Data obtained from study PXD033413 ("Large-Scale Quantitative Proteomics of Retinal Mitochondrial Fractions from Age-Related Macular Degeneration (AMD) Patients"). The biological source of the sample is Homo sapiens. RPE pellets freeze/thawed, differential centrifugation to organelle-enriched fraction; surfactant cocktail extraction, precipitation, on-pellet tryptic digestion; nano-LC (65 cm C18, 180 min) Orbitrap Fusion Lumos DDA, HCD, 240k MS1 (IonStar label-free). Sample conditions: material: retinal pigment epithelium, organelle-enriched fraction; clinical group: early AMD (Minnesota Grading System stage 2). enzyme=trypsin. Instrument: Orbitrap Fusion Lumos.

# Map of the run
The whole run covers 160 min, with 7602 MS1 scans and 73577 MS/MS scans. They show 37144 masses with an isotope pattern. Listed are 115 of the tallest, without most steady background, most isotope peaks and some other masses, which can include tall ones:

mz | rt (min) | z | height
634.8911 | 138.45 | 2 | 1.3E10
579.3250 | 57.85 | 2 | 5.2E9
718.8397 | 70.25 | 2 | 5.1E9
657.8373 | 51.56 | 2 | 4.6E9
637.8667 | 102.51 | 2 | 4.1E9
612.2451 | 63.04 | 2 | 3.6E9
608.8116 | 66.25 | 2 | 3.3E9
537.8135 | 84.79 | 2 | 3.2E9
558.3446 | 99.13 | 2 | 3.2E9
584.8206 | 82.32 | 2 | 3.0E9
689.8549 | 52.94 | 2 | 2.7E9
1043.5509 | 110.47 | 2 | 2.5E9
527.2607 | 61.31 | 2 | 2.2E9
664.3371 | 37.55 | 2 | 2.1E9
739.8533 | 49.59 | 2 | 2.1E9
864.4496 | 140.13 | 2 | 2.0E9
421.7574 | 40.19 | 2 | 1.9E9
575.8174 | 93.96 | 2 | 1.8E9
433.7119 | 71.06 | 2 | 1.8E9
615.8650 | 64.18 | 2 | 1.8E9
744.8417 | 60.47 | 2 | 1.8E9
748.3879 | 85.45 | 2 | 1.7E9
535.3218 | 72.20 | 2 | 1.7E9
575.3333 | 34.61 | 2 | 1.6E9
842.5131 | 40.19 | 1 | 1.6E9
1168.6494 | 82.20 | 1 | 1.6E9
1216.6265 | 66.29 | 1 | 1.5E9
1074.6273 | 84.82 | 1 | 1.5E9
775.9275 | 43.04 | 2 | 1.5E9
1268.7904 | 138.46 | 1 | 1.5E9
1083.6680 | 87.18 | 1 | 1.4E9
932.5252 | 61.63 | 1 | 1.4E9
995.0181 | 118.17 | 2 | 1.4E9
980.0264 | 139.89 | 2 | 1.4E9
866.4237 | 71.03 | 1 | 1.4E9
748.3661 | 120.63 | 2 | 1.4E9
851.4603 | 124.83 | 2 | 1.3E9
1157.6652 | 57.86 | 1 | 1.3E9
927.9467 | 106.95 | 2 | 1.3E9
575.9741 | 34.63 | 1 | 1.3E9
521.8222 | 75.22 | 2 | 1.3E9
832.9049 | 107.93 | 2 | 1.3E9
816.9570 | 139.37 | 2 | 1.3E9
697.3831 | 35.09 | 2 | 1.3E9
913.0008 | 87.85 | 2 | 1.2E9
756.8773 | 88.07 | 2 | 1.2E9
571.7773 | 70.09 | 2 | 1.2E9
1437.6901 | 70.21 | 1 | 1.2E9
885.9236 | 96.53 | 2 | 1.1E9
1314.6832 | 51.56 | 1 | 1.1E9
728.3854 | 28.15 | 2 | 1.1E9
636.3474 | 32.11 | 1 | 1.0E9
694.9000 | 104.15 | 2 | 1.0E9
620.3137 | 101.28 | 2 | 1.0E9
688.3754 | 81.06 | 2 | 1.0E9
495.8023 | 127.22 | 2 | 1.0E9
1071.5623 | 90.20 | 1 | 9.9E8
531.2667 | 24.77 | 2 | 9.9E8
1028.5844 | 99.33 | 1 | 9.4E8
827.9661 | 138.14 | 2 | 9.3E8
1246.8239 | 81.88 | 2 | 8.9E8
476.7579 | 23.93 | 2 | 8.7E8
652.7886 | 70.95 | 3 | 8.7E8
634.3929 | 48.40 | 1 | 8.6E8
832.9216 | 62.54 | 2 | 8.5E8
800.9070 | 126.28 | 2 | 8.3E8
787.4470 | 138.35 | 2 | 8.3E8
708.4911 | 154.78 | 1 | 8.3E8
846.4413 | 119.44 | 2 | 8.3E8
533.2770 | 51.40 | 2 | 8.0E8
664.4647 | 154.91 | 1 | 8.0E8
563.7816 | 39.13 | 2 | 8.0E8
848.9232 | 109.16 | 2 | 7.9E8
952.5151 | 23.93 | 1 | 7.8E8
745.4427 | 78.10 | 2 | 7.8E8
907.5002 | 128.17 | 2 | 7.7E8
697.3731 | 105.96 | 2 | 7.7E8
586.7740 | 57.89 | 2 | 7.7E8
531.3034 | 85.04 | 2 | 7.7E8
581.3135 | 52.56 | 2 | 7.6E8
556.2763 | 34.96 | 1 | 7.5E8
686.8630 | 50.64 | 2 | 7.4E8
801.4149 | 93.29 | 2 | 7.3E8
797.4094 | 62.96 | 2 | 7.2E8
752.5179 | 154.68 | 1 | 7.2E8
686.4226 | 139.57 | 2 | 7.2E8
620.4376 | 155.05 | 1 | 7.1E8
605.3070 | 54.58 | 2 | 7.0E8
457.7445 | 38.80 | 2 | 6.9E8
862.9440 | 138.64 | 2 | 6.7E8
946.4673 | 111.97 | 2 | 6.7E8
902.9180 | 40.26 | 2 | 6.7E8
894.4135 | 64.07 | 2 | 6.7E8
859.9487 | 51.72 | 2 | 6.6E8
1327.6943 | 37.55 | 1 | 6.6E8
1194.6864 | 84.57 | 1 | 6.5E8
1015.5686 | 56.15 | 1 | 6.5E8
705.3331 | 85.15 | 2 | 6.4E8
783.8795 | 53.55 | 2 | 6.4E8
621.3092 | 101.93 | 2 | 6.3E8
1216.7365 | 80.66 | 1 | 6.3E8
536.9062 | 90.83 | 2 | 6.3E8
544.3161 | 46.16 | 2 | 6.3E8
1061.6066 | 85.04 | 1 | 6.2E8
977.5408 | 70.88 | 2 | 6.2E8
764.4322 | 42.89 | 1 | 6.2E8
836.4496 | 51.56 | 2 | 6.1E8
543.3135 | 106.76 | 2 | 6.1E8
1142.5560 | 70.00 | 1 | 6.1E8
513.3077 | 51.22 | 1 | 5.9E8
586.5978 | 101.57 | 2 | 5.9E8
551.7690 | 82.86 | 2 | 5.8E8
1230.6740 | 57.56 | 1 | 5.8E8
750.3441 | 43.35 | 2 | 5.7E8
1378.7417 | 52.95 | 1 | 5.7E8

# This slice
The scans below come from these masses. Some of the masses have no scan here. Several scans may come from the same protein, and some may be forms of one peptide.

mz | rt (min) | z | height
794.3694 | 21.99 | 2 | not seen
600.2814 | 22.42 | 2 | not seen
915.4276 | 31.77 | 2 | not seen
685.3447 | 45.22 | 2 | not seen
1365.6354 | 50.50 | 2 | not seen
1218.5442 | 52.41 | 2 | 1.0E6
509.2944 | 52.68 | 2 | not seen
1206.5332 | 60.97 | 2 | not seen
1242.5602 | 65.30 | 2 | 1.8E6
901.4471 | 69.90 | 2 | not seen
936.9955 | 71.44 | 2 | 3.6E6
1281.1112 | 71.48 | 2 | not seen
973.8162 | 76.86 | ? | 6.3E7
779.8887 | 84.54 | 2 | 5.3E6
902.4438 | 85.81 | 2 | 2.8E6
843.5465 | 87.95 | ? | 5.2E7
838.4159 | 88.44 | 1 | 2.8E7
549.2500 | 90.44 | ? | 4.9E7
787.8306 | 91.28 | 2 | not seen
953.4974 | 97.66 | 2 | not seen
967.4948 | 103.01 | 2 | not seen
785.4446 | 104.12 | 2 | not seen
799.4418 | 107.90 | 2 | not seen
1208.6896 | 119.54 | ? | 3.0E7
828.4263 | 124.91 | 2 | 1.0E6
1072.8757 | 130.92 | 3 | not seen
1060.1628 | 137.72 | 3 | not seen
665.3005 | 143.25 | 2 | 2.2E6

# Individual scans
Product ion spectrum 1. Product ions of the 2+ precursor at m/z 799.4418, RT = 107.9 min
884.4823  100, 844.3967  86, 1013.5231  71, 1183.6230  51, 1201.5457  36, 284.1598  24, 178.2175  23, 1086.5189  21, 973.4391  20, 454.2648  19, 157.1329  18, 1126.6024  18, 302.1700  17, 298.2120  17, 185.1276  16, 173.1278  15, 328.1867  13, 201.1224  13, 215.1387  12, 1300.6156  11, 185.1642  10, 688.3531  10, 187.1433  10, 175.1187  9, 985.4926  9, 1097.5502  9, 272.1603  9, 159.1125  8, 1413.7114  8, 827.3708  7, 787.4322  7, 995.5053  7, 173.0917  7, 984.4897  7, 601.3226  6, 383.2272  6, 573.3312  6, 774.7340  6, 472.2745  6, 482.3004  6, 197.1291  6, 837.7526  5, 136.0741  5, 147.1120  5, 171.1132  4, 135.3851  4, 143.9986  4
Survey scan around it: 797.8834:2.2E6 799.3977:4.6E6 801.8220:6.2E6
ID: SLTLGIEPVS(+27.99)PTSLR
Probability: 50%
Not ruled out: SLTLGIEPVSPTS(+27.99)LR (25%); SLTLGIEPVSPT(+27.99)SLR (10%)
The peaks do not settle the modification site.
Ion assignments for the leading candidate:
171.1132: LG internal
173.1278: a2
175.1187: y1
187.1433: LT-CO internal
197.1291: PV internal
201.1224: b2
215.1387: LT internal
272.1603: TLG internal
284.1598: b3-H2O
302.1700: b3
454.2648: b5-H2O
472.2745: b5
573.3312: y5
688.3531: y6
787.4322: y7
884.4823: y8
995.5053: y9-H2O
1013.5231: y9
1126.6024: y10
1183.6230: y11

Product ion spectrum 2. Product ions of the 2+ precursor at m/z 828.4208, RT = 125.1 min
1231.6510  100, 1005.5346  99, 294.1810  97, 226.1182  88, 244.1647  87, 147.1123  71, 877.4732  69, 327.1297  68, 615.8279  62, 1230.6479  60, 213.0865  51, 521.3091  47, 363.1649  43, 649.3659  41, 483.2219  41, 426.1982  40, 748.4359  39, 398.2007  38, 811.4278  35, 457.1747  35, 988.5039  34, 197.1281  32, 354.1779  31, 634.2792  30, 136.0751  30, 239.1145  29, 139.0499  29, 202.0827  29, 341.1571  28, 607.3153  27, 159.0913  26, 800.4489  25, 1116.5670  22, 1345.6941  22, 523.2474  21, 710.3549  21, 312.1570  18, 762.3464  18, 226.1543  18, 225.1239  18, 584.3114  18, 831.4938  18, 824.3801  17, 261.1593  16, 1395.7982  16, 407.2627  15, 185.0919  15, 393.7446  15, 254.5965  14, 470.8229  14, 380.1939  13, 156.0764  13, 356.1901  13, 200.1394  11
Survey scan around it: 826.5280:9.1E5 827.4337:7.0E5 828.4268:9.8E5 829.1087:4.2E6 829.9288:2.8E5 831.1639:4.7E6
ID: (-17.03)-QLSNPQQEVQNIFK
Probability: 99%
Ion assignments:
147.1123: y1
197.1281: a2
202.0827: SN internal
225.1239: b2
226.1182: PQ internal
261.1593: IF internal
294.1810: y2
312.1570: b3
354.1779: PQQ internal
356.1901: QNI internal
398.2007: a4
407.2627: y3
426.1982: b4
483.2219: PQQE internal
521.3091: y4
523.2474: b5
607.3153: y10-NH3++
615.8279: y10++
634.2792: b6-NH3
649.3659: y5
748.4359: y6
762.3464: b7-NH3
877.4732: y7
988.5039: y8-NH3
1005.5346: y8
1116.5670: y9-NH3
1230.6479: y10

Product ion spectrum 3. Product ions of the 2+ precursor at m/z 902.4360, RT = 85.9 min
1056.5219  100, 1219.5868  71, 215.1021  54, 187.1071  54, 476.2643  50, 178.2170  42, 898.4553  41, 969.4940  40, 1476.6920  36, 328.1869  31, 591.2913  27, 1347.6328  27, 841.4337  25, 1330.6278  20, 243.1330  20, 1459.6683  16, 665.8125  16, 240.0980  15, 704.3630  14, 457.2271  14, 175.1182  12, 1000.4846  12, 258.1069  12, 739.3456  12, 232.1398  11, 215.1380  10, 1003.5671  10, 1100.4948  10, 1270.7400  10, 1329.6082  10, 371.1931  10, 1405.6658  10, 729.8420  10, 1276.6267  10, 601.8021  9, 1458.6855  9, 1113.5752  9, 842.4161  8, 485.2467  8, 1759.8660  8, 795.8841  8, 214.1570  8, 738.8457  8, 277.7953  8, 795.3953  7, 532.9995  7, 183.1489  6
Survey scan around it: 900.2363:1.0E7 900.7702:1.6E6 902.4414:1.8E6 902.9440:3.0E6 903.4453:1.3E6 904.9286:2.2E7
ID: DVIEQYSAGHLDMLGR
Probability: 99%
Ion assignments:
175.1182: y1
187.1071: a2
215.1021: b2
215.1380: IE-CO internal
232.1398: y2
240.0980: EQ-H2O internal
243.1330: IE internal
258.1069: EQ internal
328.1869: b3
371.1931: IEQ internal
457.2271: b4
476.2643: y4
485.2467: y9++
591.2913: y5
665.8125: y12-NH3++
729.8420: y13-H2O++
738.8457: y13++
739.3456: y13++ iso1
795.3953: y14++
841.4337: y7
898.4553: y8
969.4940: y9
1056.5219: y10
1100.4948: b10
1219.5868: y11
1330.6278: y12-NH3
1347.6328: y12
1458.6855: y13-H2O
1459.6683: b13
1476.6920: y13

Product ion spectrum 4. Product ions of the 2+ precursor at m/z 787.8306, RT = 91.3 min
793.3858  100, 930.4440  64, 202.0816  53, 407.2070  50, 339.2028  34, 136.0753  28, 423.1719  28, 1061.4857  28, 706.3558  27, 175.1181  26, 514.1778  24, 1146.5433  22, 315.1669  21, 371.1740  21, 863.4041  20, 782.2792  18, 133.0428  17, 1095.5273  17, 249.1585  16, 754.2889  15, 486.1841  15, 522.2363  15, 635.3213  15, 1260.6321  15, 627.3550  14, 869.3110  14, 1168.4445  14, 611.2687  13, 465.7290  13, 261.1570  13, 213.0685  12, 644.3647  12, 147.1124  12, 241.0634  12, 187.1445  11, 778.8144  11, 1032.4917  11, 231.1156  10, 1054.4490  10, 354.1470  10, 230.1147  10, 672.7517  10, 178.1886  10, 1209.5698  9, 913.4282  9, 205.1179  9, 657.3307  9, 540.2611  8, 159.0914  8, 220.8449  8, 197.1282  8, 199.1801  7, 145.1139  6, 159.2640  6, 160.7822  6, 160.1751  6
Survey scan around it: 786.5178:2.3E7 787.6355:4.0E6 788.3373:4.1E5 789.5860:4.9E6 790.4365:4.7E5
ID: C(+39.99)PLC(+57.02)MHSALDMTR
Probability: 75%
Not ruled out: other (25%)
Ion assignments:
133.0428: C(cam) immonium
175.1181: y1
213.0685: a2
241.0634: b2
354.1470: b3
371.1740: PLC(+57.02) internal
407.2070: y3
465.7290: y8++
486.1841: a4
514.1778: b4
522.2363: y4
611.2687: y10++
635.3213: y5
706.3558: y6
782.2792: b6
793.3858: y7
869.3110: b7
913.4282: y8-NH3
930.4440: y8
1061.4857: y9
1168.4445: b10

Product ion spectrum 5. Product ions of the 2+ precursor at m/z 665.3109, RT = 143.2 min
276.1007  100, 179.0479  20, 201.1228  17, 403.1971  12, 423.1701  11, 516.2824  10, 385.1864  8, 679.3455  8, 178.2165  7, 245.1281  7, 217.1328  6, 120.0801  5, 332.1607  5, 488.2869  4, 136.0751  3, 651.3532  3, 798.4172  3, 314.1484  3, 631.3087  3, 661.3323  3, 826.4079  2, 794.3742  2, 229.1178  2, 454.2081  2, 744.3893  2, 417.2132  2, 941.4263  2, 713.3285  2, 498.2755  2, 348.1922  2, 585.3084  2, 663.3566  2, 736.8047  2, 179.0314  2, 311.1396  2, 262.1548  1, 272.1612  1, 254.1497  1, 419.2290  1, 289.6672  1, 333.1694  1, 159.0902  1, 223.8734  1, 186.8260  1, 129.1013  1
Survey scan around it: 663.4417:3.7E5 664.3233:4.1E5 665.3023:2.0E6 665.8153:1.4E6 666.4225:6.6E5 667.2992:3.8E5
ID: DIPFSAIYFPC(+57.02)
Probability: 99%
Ion assignments:
120.0801: F immonium
136.0751: Y immonium
179.0479: y1
201.1228: a2
217.1328: PF-CO internal
229.1178: b2
245.1281: PF internal
254.1497: SAI-H2O internal
272.1612: SAI internal
276.1007: y2
311.1396: YF internal
314.1484: PFS-H2O internal
332.1607: PFS internal
348.1922: AIY internal
403.1971: PFSA internal
419.2290: FSAI internal
423.1701: y3
516.2824: PFSAI internal
631.3087: b6
679.3455: PFSAIY internal
744.3893: b7

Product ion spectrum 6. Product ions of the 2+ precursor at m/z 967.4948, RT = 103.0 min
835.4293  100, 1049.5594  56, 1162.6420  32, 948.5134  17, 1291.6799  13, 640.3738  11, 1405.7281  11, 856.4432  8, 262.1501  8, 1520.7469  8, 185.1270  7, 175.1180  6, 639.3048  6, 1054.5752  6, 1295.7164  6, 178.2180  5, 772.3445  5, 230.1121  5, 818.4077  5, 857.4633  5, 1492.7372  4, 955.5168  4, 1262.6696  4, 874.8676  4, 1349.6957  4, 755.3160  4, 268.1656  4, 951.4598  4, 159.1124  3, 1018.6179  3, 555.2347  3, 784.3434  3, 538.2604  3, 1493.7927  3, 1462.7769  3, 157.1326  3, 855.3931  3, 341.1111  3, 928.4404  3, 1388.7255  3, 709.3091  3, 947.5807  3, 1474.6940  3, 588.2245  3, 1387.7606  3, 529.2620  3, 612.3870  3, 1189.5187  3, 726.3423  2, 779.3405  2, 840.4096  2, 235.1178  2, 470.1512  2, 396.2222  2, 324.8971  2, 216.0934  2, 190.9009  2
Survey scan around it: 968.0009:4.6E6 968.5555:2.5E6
ID: LATQS(+27.99)NEITIPVTFESR
Probability: 90%
Ion assignments:
157.1326: a2
175.1180: y1
185.1270: b2
230.1121: TQ internal
262.1501: y2
268.1656: b3-H2O
396.2222: b4-H2O
529.2620: b5
538.2604: y4
639.3048: y5
755.3160: b7-NH3
772.3445: b7
818.4077: y7-NH3
835.4293: y7
948.5134: y8
1049.5594: y9
1162.6420: y10
1291.6799: y11
1405.7281: y12
1520.7469: y13

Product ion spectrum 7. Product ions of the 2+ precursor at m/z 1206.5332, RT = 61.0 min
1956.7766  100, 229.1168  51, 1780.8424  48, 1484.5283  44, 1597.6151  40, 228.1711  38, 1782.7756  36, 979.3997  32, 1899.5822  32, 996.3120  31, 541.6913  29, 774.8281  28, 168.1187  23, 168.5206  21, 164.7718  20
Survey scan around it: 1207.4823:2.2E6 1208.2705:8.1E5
ID: VEVKPYVLDDQMC(+57.02)DEC(+57.02)QGAR
Probability: 60%
Not ruled out: other (40%)
Ion assignments:
228.1711: VK internal
229.1168: b2
1484.5283: y12
1597.6151: y13
1956.7766: y16

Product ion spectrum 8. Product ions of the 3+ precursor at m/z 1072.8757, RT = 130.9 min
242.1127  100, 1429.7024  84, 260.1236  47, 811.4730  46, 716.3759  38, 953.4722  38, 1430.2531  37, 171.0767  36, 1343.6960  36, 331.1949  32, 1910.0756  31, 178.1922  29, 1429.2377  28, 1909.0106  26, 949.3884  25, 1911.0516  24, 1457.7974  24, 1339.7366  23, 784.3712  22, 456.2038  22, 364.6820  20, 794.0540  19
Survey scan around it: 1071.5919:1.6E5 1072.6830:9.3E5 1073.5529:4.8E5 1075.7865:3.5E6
ID: no reliable match

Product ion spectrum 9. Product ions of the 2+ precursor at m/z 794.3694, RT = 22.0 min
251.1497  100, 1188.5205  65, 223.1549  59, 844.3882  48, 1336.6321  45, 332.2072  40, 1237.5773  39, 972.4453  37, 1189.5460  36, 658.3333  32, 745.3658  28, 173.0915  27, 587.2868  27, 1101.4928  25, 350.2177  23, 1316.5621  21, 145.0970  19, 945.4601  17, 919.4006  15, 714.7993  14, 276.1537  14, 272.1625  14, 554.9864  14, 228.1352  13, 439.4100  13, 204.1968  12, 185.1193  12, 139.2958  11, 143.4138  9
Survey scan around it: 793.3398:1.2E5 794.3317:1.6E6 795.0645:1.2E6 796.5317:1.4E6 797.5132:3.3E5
ID: TAVQSEQGEAGGGGSPR
Probability: 99%
Ion assignments:
145.0970: a2
173.0915: b2
272.1625: b3
587.2868: y7
844.3882: y10
972.4453: y11
1101.4928: y12
1188.5205: y13
1316.5621: b15

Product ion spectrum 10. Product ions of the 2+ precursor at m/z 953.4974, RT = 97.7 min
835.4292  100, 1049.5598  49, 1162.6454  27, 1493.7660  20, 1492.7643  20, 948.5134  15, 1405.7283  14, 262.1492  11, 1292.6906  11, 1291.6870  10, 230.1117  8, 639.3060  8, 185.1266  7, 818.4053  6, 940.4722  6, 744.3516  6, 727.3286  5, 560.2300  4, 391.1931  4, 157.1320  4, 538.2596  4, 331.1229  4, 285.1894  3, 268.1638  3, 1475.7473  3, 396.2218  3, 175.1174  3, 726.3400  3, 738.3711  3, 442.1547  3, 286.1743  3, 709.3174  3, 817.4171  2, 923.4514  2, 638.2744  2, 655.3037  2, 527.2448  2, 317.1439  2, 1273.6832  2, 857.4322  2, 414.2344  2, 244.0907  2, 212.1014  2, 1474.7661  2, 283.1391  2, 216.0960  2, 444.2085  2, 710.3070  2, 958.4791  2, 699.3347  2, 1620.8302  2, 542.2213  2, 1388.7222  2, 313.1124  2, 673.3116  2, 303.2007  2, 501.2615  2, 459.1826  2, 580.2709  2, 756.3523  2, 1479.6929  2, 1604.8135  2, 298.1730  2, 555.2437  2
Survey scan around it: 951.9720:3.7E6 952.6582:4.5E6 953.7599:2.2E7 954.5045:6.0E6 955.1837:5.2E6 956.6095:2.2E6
Against scan 6, the neutral mass is about 27.99 Da lighter. Shared peaks include scan 6's y4, y5, y7, y8, y9, y10, y11 and y12. Moved by the same mass: that scan's b5 to 501.2615, b7 to 744.3516, y13 to 1492.7643.
ID: LATQSNEITIPVTFESR
Probability: 99%
Ion assignments:
157.1320: a2
175.1174: y1
185.1266: b2
212.1014: TQ-H2O internal
216.0960: QS internal
230.1117: TQ internal
244.0907: NE internal
262.1492: y2
268.1638: b3-H2O
286.1743: b3
298.1730: PVT internal
313.1124: SNE-H2O internal
317.1439: TQS internal
331.1229: SNE internal
391.1931: y3
396.2218: b4-H2O
414.2344: b4
444.2085: SNEI internal
459.1826: QSNE internal
501.2615: b5
538.2596: y4
639.3060: y5
726.3400: b7-H2O
727.3286: b7-NH3
738.3711: y6
744.3516: b7
817.4171: y7-H2O
818.4053: y7-NH3
835.4292: y7
857.4322: b8
940.4722: b9-H2O
948.5134: y8
958.4791: b9
1049.5598: y9
1162.6454: y10
1273.6832: y11-H2O
1291.6870: y11
1292.6906: y11 iso1
1405.7283: y12
1474.7661: y13-H2O
1475.7473: y13-NH3
1492.7643: y13
1493.7660: y13 iso1
1620.8302: y14

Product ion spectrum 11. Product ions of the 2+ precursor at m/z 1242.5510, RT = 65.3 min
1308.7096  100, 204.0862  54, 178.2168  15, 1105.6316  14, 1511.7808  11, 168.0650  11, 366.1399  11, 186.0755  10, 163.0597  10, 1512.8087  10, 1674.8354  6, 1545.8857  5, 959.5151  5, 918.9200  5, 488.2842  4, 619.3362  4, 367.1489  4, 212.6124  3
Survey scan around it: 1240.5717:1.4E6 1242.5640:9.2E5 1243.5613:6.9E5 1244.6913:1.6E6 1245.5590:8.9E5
ID: none found

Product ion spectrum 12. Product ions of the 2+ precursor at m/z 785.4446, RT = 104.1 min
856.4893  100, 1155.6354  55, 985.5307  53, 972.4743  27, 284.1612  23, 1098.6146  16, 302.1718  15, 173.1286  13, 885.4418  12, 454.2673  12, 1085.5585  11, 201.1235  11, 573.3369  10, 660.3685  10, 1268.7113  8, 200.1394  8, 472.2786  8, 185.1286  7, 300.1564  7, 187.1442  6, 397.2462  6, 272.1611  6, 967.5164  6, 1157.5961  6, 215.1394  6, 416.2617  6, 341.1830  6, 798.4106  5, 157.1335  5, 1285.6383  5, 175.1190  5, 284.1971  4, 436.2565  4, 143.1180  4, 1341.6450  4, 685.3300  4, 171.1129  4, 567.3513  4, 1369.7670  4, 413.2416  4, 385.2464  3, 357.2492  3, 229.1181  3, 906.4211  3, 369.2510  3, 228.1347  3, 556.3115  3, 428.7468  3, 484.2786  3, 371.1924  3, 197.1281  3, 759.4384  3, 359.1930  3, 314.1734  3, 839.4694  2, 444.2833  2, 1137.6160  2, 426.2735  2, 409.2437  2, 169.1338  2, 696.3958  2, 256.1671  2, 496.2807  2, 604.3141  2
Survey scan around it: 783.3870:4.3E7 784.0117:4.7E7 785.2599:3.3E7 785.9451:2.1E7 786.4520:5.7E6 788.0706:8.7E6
ID: SLTLGIEPVSPTSLR
Probability: 99%
Ion assignments:
143.1180: LG-CO internal
169.1338: PV-CO internal
171.1129: LG internal
173.1286: a2
175.1190: y1
187.1442: LT-CO internal
197.1281: PV internal
201.1235: b2
215.1394: LT internal
272.1611: TLG internal
284.1612: b3-H2O
284.1971: LGI internal
300.1564: GIE internal
302.1718: b3
385.2464: LTLG internal
397.2462: b4-H2O
413.2416: LGIE internal
428.7468: y8++
444.2833: a5
454.2673: b5-H2O
472.2786: b5
556.3115: y5-NH3
567.3513: b6-H2O
573.3369: y5
660.3685: y6
696.3958: b7-H2O
759.4384: y7
839.4694: y8-NH3
856.4893: y8
967.5164: y9-H2O
985.5307: y9
1098.6146: y10
1137.6160: y11-H2O
1155.6354: y11
1268.7113: y12
1369.7670: y13

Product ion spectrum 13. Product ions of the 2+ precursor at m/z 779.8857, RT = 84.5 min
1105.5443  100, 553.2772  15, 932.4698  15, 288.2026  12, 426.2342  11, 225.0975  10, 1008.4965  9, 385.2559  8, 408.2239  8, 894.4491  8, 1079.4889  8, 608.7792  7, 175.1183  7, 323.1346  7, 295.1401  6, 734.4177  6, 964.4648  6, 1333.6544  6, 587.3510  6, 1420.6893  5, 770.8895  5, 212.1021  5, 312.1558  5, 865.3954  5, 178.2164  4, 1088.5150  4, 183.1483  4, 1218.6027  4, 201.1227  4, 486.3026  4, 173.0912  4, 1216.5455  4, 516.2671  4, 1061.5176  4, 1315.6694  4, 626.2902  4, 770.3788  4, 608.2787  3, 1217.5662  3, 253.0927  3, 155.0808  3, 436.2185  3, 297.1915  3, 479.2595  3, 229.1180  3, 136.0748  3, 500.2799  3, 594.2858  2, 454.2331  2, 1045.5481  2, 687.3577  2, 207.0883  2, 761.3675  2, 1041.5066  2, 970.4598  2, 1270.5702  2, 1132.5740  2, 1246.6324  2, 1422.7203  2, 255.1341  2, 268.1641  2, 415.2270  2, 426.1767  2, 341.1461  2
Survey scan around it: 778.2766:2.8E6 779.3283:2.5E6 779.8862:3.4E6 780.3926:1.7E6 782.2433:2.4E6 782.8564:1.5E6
ID: EGGPLPNC(+57.02)FTTPLR
Probability: 99%
Ion assignments:
155.0808: GP internal
175.1183: y1
212.1021: PN internal
268.1641: GPL internal
288.2026: y2
323.1346: b4-H2O
341.1461: b4
385.2559: y3
426.2342: a5
436.2185: b5-H2O
454.2331: b5
486.3026: y4
553.2772: y9++
587.3510: y5
734.4177: y6
770.8895: precursor-H2O++
894.4491: y7
1008.4965: y8
1088.5150: y9-NH3
1105.5443: y9
1315.6694: y11

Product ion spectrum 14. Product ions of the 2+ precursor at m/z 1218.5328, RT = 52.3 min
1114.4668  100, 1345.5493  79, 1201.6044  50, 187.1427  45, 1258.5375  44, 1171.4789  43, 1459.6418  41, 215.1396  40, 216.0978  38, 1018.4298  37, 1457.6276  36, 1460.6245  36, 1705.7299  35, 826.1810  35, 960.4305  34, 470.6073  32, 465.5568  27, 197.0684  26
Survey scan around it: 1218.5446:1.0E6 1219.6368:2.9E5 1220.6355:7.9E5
ID: TLSQSSESGTLSSGPPGHTMEVSC(+57.02)
Probability: 60%
Not ruled out: other (40%)
Ion assignments:
187.1427: a2
215.1396: b2
216.0978: SQ internal
960.4305: b10-H2O
1114.4668: y10
1171.4789: y11
1258.5375: y12
1345.5493: y13

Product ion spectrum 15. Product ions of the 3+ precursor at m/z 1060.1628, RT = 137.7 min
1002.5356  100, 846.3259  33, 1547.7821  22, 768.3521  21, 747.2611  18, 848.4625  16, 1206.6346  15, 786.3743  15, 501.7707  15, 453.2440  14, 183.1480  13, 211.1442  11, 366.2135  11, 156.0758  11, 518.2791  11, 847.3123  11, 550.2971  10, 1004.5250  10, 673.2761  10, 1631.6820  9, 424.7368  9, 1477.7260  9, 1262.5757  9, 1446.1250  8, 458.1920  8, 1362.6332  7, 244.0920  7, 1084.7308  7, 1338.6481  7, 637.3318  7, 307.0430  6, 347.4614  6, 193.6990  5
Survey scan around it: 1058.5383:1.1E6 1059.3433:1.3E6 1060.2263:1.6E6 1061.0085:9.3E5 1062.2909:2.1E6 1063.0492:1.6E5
ID: ATEGGGEALPSGSEC(+57.02)EVPLMGFPGPGLQSPLH
Probability: 90%
Ion assignments:
156.0758: y1
183.1480: LP-CO internal
211.1442: LP internal
244.0920: EGG internal
366.2135: y3
424.7368: y8++
453.2440: y4
501.7707: y10++
550.2971: PGPGLQ internal
673.2761: b8
768.3521: b9-H2O
848.4625: y8
1002.5356: y10
1206.6346: y12
1547.7821: y15
1631.6820: b17

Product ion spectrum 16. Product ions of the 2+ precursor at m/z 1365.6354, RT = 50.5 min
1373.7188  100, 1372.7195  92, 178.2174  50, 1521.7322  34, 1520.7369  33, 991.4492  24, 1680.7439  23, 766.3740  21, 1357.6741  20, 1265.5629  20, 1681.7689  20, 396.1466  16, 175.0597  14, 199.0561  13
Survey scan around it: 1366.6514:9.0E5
ID: TVHQNSVFHC(+57.02)PTQSQAAVAESFER
Probability: 60%
Not ruled out: other (40%)
Ion assignments:
766.3740: b7
1265.5629: y22++
1520.7369: y14
1521.7322: y14 iso1
1680.7439: y15

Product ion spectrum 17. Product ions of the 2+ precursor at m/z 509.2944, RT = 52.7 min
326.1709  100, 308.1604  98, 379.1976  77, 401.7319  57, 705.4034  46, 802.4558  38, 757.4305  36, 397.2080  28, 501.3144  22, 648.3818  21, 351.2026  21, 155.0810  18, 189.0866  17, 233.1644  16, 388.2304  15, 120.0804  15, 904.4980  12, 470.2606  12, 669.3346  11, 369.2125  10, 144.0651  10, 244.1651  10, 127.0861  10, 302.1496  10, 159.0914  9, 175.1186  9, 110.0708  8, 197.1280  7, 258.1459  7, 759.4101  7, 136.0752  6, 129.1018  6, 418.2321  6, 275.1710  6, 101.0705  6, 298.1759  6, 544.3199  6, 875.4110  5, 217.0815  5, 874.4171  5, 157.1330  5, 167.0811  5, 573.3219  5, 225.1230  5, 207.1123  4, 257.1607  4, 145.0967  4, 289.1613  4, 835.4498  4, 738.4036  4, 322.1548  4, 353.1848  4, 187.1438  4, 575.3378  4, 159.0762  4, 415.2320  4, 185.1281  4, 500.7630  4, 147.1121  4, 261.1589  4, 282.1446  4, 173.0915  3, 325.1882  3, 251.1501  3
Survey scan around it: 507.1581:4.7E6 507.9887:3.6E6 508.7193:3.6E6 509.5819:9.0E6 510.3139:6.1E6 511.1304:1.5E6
ID: IFGGVQQLR
Probability: 90%
Ion assignments:
101.0705: Q immonium
120.0804: F immonium
175.1186: y1
233.1644: a2
261.1589: b2
544.3199: y4
757.4305: y7
904.4980: y8
Probable second peptide in the scan: DTPGFIVNR, charge 2, m/z 509.77; its peaks: b2 217.0815, y2 289.1613, y3 388.2304, y4 501.3144, y5 648.3818, y6 705.4034, y7 802.4558

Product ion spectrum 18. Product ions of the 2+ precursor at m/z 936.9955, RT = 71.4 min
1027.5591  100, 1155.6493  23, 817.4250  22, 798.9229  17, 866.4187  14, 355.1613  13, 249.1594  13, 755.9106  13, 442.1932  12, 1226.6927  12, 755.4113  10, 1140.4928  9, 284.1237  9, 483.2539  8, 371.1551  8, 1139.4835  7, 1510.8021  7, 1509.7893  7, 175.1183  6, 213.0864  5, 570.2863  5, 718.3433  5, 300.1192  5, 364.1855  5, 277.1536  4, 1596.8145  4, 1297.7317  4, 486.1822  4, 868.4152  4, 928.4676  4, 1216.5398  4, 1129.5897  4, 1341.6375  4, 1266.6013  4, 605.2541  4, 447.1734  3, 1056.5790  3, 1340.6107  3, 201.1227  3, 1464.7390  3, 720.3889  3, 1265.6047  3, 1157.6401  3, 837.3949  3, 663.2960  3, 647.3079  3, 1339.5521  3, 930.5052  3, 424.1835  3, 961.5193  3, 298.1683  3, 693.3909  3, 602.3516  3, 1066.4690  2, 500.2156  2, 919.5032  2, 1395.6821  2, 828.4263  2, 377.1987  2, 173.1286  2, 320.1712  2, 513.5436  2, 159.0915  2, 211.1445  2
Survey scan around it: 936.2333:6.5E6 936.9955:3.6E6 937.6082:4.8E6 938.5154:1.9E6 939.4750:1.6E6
ID: YISPDAAKPIPITEAMR
Probability: 99%
Ion assignments:
173.1286: IS-CO internal
175.1183: y1
201.1227: IS internal
211.1445: PI internal
213.0864: PD internal
249.1594: a2
277.1536: b2
284.1237: PDA internal
300.1192: SPD internal
355.1613: PDAA internal
364.1855: b3
371.1551: SPDA internal
377.1987: y3
483.2539: PDAAK internal
647.3079: b6
718.3433: b7
755.4113: y14++
755.9106: y14++ iso1
798.9229: y15++
817.4250: y7
828.4263: b8-H2O
928.4676: precursor-NH3++
930.5052: y8
1027.5591: y9
1056.5790: b10
1155.6493: y10
1226.6927: y11
1297.7317: y12
1509.7893: y14
1510.8021: y14 iso1
1596.8145: y15

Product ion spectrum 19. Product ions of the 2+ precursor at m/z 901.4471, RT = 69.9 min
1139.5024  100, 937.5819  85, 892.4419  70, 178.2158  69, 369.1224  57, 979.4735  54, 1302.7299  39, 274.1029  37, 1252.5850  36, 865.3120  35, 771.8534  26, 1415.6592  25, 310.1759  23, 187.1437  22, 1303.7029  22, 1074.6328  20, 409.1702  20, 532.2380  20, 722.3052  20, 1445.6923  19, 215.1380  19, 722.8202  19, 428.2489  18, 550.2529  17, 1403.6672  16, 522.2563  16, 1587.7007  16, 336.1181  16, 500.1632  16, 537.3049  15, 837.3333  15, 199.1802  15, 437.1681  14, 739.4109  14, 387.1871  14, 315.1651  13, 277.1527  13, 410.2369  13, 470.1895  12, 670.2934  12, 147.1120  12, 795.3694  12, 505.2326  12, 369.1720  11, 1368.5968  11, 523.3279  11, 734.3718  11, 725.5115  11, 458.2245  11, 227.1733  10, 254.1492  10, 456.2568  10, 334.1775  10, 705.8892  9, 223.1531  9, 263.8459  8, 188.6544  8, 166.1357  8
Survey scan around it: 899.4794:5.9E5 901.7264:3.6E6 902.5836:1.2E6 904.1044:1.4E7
ID: (-17.03)-QPC(+57.02)MPMHPDRPLVIK
Probability: 99%
Ion assignments:
147.1120: y1
369.1224: b3
500.1632: b4
725.5115: y6
771.8534: b13++
865.3120: b7
892.4419: precursor-H2O++
937.5819: y8
1074.6328: y9
1302.7299: y11
Probable second peptide in the scan: ITGDYLC(+57.02)SPEENIYK, charge 2, m/z 901.42; its peaks: b2 215.1380, y2 310.1759, b4 387.1871, y4 537.3049, b5 550.2529, y8 979.4735, y9 1139.5024, y10 1252.5850, y13 1587.7007

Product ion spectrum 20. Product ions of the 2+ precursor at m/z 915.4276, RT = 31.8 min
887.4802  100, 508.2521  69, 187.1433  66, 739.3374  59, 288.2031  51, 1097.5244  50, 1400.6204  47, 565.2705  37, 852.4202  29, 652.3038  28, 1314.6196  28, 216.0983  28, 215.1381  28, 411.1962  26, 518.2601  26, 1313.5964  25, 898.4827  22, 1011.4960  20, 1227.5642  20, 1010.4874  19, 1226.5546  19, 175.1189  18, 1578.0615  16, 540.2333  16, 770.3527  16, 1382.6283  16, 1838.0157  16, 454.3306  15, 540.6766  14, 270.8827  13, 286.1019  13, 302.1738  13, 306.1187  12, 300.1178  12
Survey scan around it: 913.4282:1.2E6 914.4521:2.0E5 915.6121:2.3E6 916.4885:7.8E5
ID: TLSQSSESGTLSSGPPGHT
Probability: 99%
Ion assignments:
187.1433: a2
215.1381: b2
216.0983: SQ internal
302.1738: b3
411.1962: y4
508.2521: y5
565.2705: y6
652.3038: y7
739.3374: y8
852.4202: y9
1010.4874: y11
1011.4960: y11 iso1
1097.5244: y12
1226.5546: y13
1227.5642: y13 iso1
1313.5964: y14
1382.6283: y15-H2O
1400.6204: y15

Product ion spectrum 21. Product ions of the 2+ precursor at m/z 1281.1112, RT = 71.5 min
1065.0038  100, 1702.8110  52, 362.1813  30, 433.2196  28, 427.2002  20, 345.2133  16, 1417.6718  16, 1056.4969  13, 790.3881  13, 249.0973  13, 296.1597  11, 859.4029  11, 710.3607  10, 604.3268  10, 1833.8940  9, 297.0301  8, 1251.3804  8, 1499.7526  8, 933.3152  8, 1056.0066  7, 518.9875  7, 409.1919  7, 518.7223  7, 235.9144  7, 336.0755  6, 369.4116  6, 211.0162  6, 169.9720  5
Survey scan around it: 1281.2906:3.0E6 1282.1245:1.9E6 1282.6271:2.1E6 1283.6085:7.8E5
ID: (-17.03)-QHLAPPTMPTSPSSEQVGEATSPTK
Probability: 90%
Ion assignments:
249.0973: b2
296.1597: PPT internal
345.2133: y3
362.1813: b3
427.2002: PPTM internal
433.2196: b4
604.3268: y6
710.3607: b7-H2O
790.3881: y8
859.4029: b8
1056.0066: y21-H2O++
1056.4969: b21-H2O++
1065.0038: y21++
1417.6718: y14
1702.8110: y17

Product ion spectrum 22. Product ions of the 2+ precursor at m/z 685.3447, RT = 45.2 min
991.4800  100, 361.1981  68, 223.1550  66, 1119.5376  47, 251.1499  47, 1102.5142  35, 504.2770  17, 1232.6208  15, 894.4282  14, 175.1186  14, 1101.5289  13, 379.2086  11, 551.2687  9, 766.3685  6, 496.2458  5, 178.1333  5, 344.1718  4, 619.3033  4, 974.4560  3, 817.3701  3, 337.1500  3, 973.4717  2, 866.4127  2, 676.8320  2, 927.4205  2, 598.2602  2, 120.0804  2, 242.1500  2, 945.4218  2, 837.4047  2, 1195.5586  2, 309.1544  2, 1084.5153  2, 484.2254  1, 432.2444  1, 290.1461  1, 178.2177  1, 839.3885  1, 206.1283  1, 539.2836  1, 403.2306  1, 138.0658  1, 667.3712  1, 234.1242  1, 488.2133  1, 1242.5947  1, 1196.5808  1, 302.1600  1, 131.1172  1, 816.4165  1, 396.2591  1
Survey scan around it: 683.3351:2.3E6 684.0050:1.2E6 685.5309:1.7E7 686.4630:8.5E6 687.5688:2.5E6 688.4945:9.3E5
ID: HIQPGAFDTLDR
Probability: 99%
Ion assignments:
120.0804: F immonium
175.1186: y1
223.1550: a2
242.1500: IQ internal
251.1499: b2
290.1461: y2
361.1981: b3-H2O
379.2086: b3
403.2306: y3
488.2133: PGAFD internal
496.2458: y9++
504.2770: y4
551.2687: y10-H2O++
619.3033: y5
676.8320: precursor-NH3++
766.3685: y6
837.4047: y7
866.4127: b8
894.4282: y8
973.4717: y9-H2O
974.4560: y9-NH3
991.4800: y9
1101.5289: y10-H2O
1102.5142: y10-NH3
1119.5376: y10
1195.5586: b11
1232.6208: y11

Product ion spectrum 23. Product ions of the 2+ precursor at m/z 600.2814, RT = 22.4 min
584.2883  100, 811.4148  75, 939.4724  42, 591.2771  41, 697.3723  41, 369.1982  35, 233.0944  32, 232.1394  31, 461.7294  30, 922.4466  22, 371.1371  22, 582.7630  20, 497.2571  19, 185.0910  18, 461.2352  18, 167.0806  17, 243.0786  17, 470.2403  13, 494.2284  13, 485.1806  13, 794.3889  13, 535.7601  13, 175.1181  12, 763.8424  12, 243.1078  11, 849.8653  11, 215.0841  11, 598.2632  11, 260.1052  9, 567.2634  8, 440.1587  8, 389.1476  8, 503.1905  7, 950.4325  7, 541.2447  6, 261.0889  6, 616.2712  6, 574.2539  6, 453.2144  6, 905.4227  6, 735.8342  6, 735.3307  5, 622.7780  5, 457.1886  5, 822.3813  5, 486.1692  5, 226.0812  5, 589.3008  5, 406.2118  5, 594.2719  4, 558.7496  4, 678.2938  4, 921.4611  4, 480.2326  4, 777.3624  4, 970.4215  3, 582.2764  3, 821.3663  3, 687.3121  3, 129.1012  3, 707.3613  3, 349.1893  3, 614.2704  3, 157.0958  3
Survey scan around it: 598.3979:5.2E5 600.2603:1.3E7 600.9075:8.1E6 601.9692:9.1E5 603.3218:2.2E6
ID: EMQNLSQHGR
Probability: 99%
Ion assignments:
175.1181: y1
232.1394: y2
233.0944: a2
243.0786: b2-H2O
243.1078: QN internal
260.1052: MQ internal
261.0889: b2
349.1893: y6++
369.1982: y3
371.1371: b3-H2O
389.1476: b3
406.2118: y7++
461.2352: y8-H2O++
461.7294: y8-NH3++
470.2403: y8++
480.2326: y4-NH3
485.1806: b4-H2O
486.1692: b4-NH3
497.2571: y4
503.1905: b4
535.7601: y9++
567.2634: y5-NH3
584.2883: y5
591.2771: precursor-H2O++
598.2632: b5-H2O
616.2712: b5
697.3723: y6
794.3889: y7-NH3
811.4148: y7
921.4611: y8-H2O
922.4466: y8-NH3
939.4724: y8

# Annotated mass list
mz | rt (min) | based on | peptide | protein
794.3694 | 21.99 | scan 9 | TAVQSEQGEAGGGGSPR | KCNQ4
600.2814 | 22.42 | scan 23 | EMQNLSQHGR | SCAMP1
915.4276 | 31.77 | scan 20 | TLSQSSESGTLSSGPPGHT | NDRG2
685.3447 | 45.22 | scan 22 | HIQPGAFDTLDR | VASN
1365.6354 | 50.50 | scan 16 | TVHQNSVFHC(+57.02)PTQSQAAVAESFER (uncertain) | KYAT1, if the peptide is right
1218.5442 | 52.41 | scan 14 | TLSQSSESGTLSSGPPGHTMEVSC(+57.02) (uncertain) | NDRG2, if the peptide is right
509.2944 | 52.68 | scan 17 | IFGGVQQLR | CACNA2D2
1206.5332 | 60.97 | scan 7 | VEVKPYVLDDQMC(+57.02)DEC(+57.02)QGAR (uncertain) | CPEB2, if the peptide is right
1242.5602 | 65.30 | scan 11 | unassigned | -
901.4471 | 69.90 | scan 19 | (-17.03)-QPC(+57.02)MPMHPDRPLVIK | STAT3
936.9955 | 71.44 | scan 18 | YISPDAAKPIPITEAMR | AKAP10
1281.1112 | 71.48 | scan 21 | (-17.03)-QHLAPPTMPTSPSSEQVGEATSPTK | KCNQ4
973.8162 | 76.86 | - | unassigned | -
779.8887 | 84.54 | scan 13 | EGGPLPNC(+57.02)FTTPLR | AKAP10
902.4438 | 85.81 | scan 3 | DVIEQYSAGHLDMLGR | KCNQ4
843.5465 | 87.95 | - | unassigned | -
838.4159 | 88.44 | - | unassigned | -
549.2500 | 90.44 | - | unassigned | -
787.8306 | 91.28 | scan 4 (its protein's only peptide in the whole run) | C(+39.99)PLC(+57.02)MHSALDMTR (uncertain) | RCHY1, if the peptide is right (rests on one peptide)
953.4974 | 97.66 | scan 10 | LATQSNEITIPVTFESR | HSPB1
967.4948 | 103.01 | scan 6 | LATQS(+27.99)NEITIPVTFESR | HSPB1
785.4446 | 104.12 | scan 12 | SLTLGIEPVSPTSLR | VASN
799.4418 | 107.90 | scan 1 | SLTLGIEPVS(+27.99)PTSLR (site uncertain) | VASN
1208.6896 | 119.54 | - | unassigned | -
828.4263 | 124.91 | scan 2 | (-17.03)-QLSNPQQEVQNIFK | AP2A2
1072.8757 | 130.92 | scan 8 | unassigned | -
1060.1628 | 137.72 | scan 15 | ATEGGGEALPSGSEC(+57.02)EVPLMGFPGPGLQSPLH | VASN
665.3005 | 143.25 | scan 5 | DIPFSAIYFPC(+57.02) | SLC25A13

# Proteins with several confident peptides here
- Scans 1, 12, 15 and 22: 3 peptides of Vasorin (VASN, Q6EMK4). These scans cover residues 138-149, 463-477 and 637-668 of its 673 residues.
- Scans 3, 9 and 21: 3 peptides of Potassium voltage-gated channel subfamily KQT member 4 (KCNQ4, P56696). These scans cover residues 27-43, 454-478 and 560-575 of its 695 residues.
- Scans 13 and 18: 2 peptides of A-kinase anchor protein 10, mitochondrial (AKAP10, O43572). These scans cover residues 305-321 and 468-481 of its 662 residues.